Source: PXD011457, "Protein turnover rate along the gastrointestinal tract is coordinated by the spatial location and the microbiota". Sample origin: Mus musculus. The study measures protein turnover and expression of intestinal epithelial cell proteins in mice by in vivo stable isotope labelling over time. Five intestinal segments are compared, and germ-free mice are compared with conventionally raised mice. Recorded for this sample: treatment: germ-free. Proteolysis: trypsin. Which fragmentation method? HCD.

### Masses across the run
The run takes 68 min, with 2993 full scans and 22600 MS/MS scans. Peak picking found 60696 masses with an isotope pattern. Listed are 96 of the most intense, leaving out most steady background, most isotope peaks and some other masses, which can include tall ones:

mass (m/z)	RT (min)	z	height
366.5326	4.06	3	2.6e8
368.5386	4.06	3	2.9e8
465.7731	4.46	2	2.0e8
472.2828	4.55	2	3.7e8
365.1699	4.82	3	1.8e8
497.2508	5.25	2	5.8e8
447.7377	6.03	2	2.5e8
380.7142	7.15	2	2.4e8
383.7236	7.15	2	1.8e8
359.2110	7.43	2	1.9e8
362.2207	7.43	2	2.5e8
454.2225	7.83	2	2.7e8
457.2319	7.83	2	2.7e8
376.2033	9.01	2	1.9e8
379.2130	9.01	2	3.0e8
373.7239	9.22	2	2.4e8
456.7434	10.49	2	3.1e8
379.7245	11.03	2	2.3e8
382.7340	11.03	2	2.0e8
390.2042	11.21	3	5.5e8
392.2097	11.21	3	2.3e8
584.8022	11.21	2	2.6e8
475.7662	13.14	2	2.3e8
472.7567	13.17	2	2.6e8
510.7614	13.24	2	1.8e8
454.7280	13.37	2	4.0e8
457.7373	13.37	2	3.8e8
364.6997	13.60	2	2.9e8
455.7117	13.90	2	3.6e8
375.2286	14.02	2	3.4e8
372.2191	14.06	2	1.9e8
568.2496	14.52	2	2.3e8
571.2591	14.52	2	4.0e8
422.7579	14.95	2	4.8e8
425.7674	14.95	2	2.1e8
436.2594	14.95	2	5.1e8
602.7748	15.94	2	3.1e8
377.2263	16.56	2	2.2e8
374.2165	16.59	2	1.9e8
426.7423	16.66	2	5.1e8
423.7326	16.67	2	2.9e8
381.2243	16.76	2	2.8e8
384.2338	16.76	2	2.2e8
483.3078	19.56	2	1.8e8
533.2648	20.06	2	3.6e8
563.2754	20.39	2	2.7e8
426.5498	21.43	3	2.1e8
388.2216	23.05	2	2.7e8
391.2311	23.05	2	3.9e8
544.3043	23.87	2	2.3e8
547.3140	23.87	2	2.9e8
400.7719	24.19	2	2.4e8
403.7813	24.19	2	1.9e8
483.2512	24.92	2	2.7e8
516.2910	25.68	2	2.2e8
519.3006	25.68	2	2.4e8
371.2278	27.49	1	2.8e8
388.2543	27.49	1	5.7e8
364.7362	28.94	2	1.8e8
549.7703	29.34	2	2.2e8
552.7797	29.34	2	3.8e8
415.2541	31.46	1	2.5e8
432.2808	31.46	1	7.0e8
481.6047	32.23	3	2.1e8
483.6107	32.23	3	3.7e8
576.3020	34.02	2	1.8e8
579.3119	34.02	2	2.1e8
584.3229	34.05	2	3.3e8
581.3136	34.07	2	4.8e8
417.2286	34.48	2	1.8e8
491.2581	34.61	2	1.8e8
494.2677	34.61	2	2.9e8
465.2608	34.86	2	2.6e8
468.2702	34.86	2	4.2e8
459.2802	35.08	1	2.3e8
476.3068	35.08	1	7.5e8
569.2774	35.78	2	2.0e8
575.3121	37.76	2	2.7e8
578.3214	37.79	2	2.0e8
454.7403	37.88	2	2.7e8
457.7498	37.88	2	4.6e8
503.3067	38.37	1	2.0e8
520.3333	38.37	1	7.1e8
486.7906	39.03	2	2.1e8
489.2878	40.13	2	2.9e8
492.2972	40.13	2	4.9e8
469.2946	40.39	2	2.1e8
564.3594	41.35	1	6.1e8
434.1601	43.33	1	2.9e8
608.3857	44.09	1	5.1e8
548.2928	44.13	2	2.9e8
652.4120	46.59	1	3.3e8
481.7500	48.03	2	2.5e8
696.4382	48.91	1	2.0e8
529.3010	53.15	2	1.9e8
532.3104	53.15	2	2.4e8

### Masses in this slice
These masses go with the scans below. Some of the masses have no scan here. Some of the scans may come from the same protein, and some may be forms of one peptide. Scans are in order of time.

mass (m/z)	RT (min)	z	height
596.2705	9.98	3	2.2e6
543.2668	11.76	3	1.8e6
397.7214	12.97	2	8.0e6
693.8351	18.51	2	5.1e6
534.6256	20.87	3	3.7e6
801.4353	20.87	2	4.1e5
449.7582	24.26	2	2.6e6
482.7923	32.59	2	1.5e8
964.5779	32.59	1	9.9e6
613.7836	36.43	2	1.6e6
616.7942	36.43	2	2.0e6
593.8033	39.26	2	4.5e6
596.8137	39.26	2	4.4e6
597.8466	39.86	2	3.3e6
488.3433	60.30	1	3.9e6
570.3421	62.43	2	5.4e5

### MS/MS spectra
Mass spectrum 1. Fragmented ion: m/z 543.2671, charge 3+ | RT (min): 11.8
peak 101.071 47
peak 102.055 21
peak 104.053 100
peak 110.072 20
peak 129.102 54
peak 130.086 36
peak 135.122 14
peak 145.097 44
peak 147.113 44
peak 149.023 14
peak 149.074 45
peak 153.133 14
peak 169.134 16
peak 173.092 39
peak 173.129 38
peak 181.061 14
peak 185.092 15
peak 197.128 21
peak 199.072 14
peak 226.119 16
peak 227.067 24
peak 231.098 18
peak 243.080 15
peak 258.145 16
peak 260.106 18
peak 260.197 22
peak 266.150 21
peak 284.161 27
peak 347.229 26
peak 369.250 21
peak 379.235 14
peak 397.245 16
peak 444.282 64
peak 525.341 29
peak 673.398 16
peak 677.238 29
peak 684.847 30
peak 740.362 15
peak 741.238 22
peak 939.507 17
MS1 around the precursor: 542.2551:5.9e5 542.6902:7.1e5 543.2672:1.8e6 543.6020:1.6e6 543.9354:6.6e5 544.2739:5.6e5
Assignment: MQTEAQHERELQK
Confidence in the match: 0.90
Alternatives: n/a
From: Serine/threonine-protein kinase TAO3 (Taok3, Q8BYC6)
Ions assigned: 147.113 y1 | 673.398 y5 | 939.507 y7 | 684.847 y11++ | 260.106 b2 | 129.102 y1-H2O | 130.086 y1-NH3 | 258.145 y2-NH3 | 740.362 y12-NH3++ | 243.080 b2-NH3 | 101.071 imm Q | 102.055 imm E | 104.053 imm M | 110.072 imm H

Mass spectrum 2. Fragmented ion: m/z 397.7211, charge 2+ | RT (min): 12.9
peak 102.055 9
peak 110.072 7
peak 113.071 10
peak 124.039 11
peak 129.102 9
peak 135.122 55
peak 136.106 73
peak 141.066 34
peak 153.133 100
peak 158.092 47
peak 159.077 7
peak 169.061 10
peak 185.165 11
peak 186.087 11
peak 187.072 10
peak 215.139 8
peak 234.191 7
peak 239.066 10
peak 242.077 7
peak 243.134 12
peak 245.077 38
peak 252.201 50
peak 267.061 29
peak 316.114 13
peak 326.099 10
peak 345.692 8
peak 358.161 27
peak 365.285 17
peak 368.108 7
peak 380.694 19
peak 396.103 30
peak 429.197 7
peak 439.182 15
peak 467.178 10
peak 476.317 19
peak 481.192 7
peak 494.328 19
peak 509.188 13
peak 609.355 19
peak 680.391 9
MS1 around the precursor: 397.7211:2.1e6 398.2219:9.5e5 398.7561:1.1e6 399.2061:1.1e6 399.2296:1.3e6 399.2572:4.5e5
Assignment: NADELVK[Label:13C(6)]
Confidence in the match: 0.99
Alternatives: n/a
From: T-complex protein 1 subunit alpha (Tcp1, P11983)
Ions assigned: 153.133 y1 | 252.201 y2 | 365.285 y3 | 494.328 y4 | 609.355 y5 | 680.391 y6 | 186.087 b2 | 135.122 y1-H2O | 136.106 y1-NH3 | 234.191 y2-H2O | 476.317 y4-H2O | 169.061 b2-NH3 | 158.092 a2 | 159.077 internal AD-CO | 187.072 internal AD | 215.139 internal EL-CO | 243.134 internal EL | 245.077 internal DE | 316.114 internal ADE | 358.161 internal DEL | 429.197 internal ADEL | 102.055 imm E

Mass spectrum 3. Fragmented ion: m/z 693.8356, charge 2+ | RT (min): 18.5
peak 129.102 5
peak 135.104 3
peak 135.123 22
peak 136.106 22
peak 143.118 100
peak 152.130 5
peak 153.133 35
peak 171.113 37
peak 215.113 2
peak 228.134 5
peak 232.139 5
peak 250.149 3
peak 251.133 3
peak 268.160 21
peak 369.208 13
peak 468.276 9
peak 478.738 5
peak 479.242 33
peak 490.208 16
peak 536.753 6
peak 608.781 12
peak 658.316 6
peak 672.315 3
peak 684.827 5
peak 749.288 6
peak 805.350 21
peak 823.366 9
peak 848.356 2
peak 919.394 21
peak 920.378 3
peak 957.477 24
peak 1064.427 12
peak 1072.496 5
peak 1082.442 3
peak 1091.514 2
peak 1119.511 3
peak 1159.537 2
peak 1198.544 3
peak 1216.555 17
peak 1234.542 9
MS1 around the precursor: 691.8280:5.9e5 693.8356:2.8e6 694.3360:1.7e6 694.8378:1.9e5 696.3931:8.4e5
Assignment: C[Carbamidomethyl]TFK[Label:13C(6)]SSSDVTDK[Label:13C(6)]
Confidence in the match: 0.55
Alternatives: n/a
From: Myelin protein zero-like protein 3 (Mpzl3, Q3V3F6), if the peptide is right
Ions assigned: 153.133 y1 | 268.160 y2 | 369.208 y3 | 468.276 y4 | 919.394 b8 | 1119.511 b10 | 1234.542 b11 | 135.123 y1-H2O | 136.106 y1-NH3 | 250.149 y2-H2O | 251.133 y2-NH3 | 1091.514 a10 | 684.827 precursor-H2O++

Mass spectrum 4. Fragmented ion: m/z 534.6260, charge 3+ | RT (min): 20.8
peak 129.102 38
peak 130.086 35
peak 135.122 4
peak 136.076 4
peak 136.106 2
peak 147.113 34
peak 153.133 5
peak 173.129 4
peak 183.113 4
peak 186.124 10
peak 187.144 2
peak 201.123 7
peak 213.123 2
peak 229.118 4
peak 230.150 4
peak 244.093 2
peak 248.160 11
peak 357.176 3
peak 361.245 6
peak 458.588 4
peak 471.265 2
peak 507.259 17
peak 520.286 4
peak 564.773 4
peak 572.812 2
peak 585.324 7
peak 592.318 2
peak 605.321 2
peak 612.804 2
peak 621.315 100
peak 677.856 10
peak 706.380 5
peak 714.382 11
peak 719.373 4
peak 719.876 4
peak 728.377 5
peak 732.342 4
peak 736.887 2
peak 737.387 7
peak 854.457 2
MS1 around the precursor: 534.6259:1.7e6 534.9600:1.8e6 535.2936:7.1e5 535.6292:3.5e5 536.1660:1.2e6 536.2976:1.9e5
Assignment: LDQIRQRESDITK
Confidence in the match: 0.99
Alternatives: n/a
From: T-complex protein 1 subunit alpha (Tcp1, P11983)
Ions assigned: 147.113 y1 | 248.160 y2 | 361.245 y3 | 458.588 y11+++ | 229.118 b2 | 357.176 b3 | 520.286 b8++ | 621.315 b10++ | 677.856 b11++ | 728.377 b12++ | 129.102 y1-H2O | 130.086 y1-NH3 | 230.150 y2-H2O | 737.387 b6-NH3 | 612.804 b10-NH3++ | 719.373 b12-H2O++ | 201.123 a2 | 244.093 internal DQ | 719.876 b12-H2O++ M+1

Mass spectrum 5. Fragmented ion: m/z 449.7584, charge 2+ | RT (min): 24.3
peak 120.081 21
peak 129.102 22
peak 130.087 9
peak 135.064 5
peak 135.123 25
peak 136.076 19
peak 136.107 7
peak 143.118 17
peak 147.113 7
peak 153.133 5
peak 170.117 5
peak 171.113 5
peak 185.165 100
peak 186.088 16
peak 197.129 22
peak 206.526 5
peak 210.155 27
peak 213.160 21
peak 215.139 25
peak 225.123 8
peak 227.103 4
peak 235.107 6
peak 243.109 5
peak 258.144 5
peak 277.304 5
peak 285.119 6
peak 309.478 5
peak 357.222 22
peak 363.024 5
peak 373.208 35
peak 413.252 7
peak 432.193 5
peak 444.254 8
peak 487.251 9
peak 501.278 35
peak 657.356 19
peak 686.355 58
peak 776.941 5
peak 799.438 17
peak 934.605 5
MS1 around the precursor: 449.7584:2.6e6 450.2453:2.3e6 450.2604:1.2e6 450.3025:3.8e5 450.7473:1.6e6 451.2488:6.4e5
Assignment: VLGQGSFGK[Label:13C(6)]
Confidence in the match: 0.99
Alternatives: n/a
From: Ribosomal protein S6 kinase alpha-1 (Rps6ka1, P18653) (or a close relative)
Ions assigned: 153.133 y1 | 210.155 y2 | 357.222 y3 | 444.254 y4 | 501.278 y5 | 686.355 y7 | 799.438 y8 | 213.160 b2 | 135.123 y1-H2O | 136.107 y1-NH3 | 185.165 a2 | 143.118 internal LG-CO | 171.113 internal LG | 186.088 internal GQ | 235.107 internal SF | 243.109 internal GQG | 120.081 imm F

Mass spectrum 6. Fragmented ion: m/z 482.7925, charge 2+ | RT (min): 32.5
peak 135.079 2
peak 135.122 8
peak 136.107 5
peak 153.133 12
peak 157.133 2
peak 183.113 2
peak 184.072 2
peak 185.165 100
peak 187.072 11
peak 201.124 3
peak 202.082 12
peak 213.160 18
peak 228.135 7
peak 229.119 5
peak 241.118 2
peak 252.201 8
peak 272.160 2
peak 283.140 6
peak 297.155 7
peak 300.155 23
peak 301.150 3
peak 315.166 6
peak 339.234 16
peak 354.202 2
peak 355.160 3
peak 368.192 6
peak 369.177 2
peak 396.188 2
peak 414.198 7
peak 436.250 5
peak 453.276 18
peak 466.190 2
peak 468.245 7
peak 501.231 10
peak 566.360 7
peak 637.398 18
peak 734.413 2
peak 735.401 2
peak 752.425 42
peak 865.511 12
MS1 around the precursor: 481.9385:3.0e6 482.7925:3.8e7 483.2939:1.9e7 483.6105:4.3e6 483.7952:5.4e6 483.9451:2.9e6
Assignment: VLDALNSVK[Label:13C(6)]
Confidence in the match: 0.99
Alternatives: n/a
From: Carbonic anhydrase 1 (Ca1, P13634)
Ions assigned: 153.133 y1 | 252.201 y2 | 339.234 y3 | 453.276 y4 | 566.360 y5 | 637.398 y6 | 752.425 y7 | 865.511 y8 | 213.160 b2 | 135.122 y1-H2O | 136.107 y1-NH3 | 436.250 y4-NH3 | 734.413 y7-H2O | 735.401 y7-NH3 | 185.165 a2 | 184.072 internal NS-H2O | 187.072 internal DA | 201.124 internal LD-CO | 202.082 internal NS | 228.135 internal LN | 229.119 internal LD | 283.140 internal NSV-H2O | 297.155 internal LNS-H2O | 300.155 internal LDA | 301.150 internal NSV | 315.166 internal LNS | 414.198 internal DALN

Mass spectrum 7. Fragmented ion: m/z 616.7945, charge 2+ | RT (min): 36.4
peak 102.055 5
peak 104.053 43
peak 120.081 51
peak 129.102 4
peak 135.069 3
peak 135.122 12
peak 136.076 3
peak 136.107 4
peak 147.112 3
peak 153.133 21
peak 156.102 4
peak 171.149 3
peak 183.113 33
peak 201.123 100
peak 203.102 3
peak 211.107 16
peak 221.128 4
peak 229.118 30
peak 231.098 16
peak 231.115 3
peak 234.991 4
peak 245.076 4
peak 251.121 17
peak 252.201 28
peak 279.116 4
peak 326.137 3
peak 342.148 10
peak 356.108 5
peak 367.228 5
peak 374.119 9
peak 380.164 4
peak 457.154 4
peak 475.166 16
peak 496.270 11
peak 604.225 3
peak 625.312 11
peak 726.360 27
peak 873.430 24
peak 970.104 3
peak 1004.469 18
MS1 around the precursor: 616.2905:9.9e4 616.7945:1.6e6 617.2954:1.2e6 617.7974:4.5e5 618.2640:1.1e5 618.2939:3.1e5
Assignment: EVMFTEEDVK[Label:13C(6)]
Confidence in the match: 0.99
Alternatives: n/a
From: Ribosomal protein S6 kinase alpha-1 (Rps6ka1, P18653) (or a close relative)
Ions assigned: 153.133 y1 | 252.201 y2 | 367.228 y3 | 496.270 y4 | 625.312 y5 | 726.360 y6 | 873.430 y7 | 1004.469 y8 | 229.118 b2 | 135.122 y1-H2O | 136.107 y1-NH3 | 211.107 b2-H2O | 342.148 b3-H2O | 102.055 a1 | 201.123 a2 | 203.102 internal TE-CO | 231.098 internal TE | 231.115 internal VM | 245.076 internal ED | 251.121 internal MF-CO | 279.116 internal MF | 356.108 internal EED-H2O | 374.119 internal EED | 380.164 internal MFT | 475.166 internal TEED | 104.053 imm M | 120.081 imm F

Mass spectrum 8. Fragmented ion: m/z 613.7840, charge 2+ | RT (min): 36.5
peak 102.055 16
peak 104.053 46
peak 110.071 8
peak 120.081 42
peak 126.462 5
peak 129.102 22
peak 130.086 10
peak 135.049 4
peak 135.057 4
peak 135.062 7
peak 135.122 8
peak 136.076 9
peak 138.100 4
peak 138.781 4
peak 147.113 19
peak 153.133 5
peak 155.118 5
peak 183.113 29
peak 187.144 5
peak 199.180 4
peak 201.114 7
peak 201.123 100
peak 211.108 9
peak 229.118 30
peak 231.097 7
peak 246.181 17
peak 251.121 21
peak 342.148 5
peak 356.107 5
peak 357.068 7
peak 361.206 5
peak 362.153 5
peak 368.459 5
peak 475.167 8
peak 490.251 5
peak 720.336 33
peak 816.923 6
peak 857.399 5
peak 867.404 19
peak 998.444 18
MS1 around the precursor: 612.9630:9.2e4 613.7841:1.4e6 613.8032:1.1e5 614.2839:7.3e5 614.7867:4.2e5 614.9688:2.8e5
Relative to scan 7, this peptide measures about 6.02 Da lighter. Shared peaks include scan 7's b2. Moved by the same mass: that scan's y1 to 147.113, y2 to 246.181, y3 to 361.206, y4 to 490.251, y6 to 720.336.
Assignment: EVMFTEEDVK
Confidence in the match: 0.99
Alternatives: n/a
From: Ribosomal protein S6 kinase alpha-1 (Rps6ka1, P18653) (or a close relative)
Ions assigned: 147.113 y1 | 246.181 y2 | 361.206 y3 | 490.251 y4 | 720.336 y6 | 867.404 y7 | 998.444 y8 | 229.118 b2 | 129.102 y1-H2O | 130.086 y1-NH3 | 211.108 b2-H2O | 342.148 b3-H2O | 102.055 a1 | 201.123 a2 | 231.097 internal TE | 475.167 internal TEED | 104.053 imm M | 120.081 imm F

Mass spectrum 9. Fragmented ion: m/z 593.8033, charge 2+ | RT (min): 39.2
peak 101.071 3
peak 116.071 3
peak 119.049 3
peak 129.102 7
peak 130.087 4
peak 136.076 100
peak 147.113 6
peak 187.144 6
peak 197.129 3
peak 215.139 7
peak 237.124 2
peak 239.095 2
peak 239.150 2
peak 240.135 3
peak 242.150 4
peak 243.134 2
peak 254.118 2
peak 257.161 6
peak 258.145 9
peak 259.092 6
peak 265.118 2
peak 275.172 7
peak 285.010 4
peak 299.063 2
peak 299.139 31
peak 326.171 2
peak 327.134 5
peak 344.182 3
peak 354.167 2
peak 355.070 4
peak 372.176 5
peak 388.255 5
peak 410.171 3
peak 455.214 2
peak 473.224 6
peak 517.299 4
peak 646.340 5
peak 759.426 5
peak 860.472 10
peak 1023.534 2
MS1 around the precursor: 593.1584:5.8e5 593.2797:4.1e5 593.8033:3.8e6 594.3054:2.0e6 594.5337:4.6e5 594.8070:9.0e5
Assignment: YYTLEEIQK
Confidence in the match: 0.99
Alternatives: n/a
From: Cytochrome b5 (Cyb5a, P56395)
Ions assigned: 147.113 y1 | 275.172 y2 | 388.255 y3 | 517.299 y4 | 646.340 y5 | 759.426 y6 | 860.472 y7 | 1023.534 y8 | 327.134 b2 | 129.102 y1-H2O | 130.087 y1-NH3 | 257.161 y2-H2O | 258.145 y2-NH3 | 410.171 b3-H2O | 299.139 a2 | 187.144 internal TL-CO | 197.129 internal TL-H2O | 215.139 internal TL | 237.124 internal YT-CO | 242.150 internal IQ | 243.134 internal LE | 259.092 internal EE | 265.118 internal YT | 326.171 internal TLE-H2O | 344.182 internal TLE | 354.167 internal LEE-H2O | 372.176 internal LEE | 473.224 internal TLEE | 101.071 imm Q | 136.076 imm Y

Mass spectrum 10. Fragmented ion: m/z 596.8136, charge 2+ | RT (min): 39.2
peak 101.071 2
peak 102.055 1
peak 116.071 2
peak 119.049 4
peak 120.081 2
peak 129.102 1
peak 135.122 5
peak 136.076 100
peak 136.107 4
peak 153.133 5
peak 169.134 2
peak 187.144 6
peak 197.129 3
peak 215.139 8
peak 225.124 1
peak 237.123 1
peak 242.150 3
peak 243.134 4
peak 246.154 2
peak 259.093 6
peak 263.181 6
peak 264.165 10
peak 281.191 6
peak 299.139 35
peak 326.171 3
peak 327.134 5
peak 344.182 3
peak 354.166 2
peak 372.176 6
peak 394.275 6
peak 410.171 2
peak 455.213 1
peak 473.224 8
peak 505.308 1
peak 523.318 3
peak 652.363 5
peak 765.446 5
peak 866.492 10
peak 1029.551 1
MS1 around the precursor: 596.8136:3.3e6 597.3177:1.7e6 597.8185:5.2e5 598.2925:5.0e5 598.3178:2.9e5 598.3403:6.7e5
Against scan 9, the neutral mass is about 6.02 Da heavier. Recurring here: that scan's b2. Moved by the same mass: that scan's y1 to 153.133, y2 to 281.191, y3 to 394.275, y4 to 523.318, y5 to 652.363.
Assignment: YYTLEEIQK[Label:13C(6)]
Confidence in the match: 0.99
Alternatives: n/a
From: Cytochrome b5 (Cyb5a, P56395)
Ions assigned: 153.133 y1 | 281.191 y2 | 394.275 y3 | 523.318 y4 | 652.363 y5 | 765.446 y6 | 866.492 y7 | 1029.551 y8 | 327.134 b2 | 135.122 y1-H2O | 136.107 y1-NH3 | 263.181 y2-H2O | 264.165 y2-NH3 | 505.308 y4-H2O | 410.171 b3-H2O | 299.139 a2 | 187.144 internal TL-CO | 197.129 internal TL-H2O | 215.139 internal TL | 225.124 internal LE-H2O | 242.150 internal IQ | 243.134 internal LE | 259.093 internal EE | 326.171 internal TLE-H2O | 344.182 internal TLE | 354.166 internal LEE-H2O | 372.176 internal LEE | 473.224 internal TLEE | 101.071 imm Q | 102.055 imm E | 136.076 imm Y

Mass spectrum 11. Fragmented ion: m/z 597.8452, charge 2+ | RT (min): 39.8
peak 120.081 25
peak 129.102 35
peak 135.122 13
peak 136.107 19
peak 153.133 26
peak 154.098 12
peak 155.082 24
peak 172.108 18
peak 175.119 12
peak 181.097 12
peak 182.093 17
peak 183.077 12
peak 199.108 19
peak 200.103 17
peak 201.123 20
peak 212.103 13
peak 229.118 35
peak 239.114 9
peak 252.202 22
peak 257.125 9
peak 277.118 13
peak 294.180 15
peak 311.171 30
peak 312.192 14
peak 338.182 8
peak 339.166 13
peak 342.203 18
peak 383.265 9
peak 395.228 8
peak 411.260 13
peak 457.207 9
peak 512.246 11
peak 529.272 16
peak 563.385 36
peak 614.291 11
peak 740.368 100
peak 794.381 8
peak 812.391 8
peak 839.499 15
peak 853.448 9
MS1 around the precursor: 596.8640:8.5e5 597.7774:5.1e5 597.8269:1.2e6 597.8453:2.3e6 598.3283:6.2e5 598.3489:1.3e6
Assignment: QAGVFEPTIVK[Label:13C(6)]
Confidence in the match: 0.99
Alternatives: n/a
From: T-complex protein 1 subunit alpha (Tcp1, P11983)
Ions assigned: 153.133 y1 | 252.202 y2 | 563.385 y5 | 839.499 y7 | 200.103 b2 | 257.125 b3 | 135.122 y1-H2O | 136.107 y1-NH3 | 182.093 b2-H2O | 183.077 b2-NH3 | 239.114 b3-H2O | 338.182 b4-H2O | 339.166 b4-NH3 | 614.291 b6-H2O | 812.391 b8-H2O | 172.108 a2 | 294.180 internal PTI-H2O | 312.192 internal PTI | 411.260 internal PTIV | 120.081 imm F

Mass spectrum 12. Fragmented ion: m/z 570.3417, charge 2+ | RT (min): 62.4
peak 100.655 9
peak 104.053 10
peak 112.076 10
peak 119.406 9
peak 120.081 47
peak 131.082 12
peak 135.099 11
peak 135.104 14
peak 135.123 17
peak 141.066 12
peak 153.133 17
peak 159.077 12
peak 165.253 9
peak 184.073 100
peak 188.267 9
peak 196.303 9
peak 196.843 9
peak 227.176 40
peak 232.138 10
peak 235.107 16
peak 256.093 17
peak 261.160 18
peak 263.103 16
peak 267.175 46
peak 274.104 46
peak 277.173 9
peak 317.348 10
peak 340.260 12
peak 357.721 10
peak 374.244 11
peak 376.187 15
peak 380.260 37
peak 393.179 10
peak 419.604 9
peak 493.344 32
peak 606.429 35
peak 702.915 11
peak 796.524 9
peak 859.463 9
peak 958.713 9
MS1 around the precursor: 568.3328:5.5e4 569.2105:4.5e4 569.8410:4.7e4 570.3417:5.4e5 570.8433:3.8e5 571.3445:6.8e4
Assignment: ASDFLLLLNK[Label:13C(6)]
Confidence in the match: 0.99
Alternatives: n/a
From: Protein XRP2 (Rp2, Q9EPK2)
Ions assigned: 153.133 y1 | 267.175 y2 | 380.260 y3 | 493.344 y4 | 606.429 y5 | 159.077 b2 | 274.104 b3 | 135.123 y1-H2O | 141.066 b2-H2O | 256.093 b3-H2O | 131.082 a2 | 227.176 internal LL | 235.107 internal DF-CO | 261.160 internal FL | 263.103 internal DF | 340.260 internal LLL | 374.244 internal FLL | 376.187 internal DFL | 120.081 imm F

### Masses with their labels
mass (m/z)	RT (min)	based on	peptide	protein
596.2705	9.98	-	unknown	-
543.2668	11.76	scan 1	MQTEAQHERELQK	Taok3
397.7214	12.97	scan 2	NADELVK[Label:13C(6)]	Tcp1
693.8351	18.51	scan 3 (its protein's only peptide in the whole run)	C[Carbamidomethyl]TFK[Label:13C(6)]SSSDVTDK[Label:13C(6)] (uncertain)	Mpzl3, if the peptide is right (rests on one peptide)
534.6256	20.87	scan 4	LDQIRQRESDITK	Tcp1
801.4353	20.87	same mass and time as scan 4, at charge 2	LDQIRQRESDITK	Tcp1
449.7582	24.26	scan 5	VLGQGSFGK[Label:13C(6)]	Rps6ka1 (or a close relative)
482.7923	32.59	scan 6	VLDALNSVK[Label:13C(6)]	Ca1
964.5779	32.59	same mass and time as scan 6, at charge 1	VLDALNSVK[Label:13C(6)]	Ca1
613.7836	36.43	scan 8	EVMFTEEDVK	Rps6ka1 (or a close relative)
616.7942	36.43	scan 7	EVMFTEEDVK[Label:13C(6)]	Rps6ka1 (or a close relative)
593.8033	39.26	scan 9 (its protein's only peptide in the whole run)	YYTLEEIQK	Cyb5a (rests on one peptide)
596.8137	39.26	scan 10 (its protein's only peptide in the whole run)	YYTLEEIQK[Label:13C(6)]	Cyb5a (rests on one peptide)
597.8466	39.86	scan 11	QAGVFEPTIVK[Label:13C(6)]	Tcp1
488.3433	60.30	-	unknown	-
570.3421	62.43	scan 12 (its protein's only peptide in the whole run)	ASDFLLLLNK[Label:13C(6)]	Rp2 (rests on one peptide)

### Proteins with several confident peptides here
- Scans 2, 4 and 11: 3 peptides of T-complex protein 1 subunit alpha (Tcp1, P11983). These scans cover residues 103-109, 260-272 and 500-510 of its 556 residues.
- Scans 5, 7 and 8: 2 peptides of Ribosomal protein S6 kinase alpha-1 (Rps6ka1, P18653). These scans cover residues 67-75 and 156-165 of its 724 residues. Each could also come from a close relative.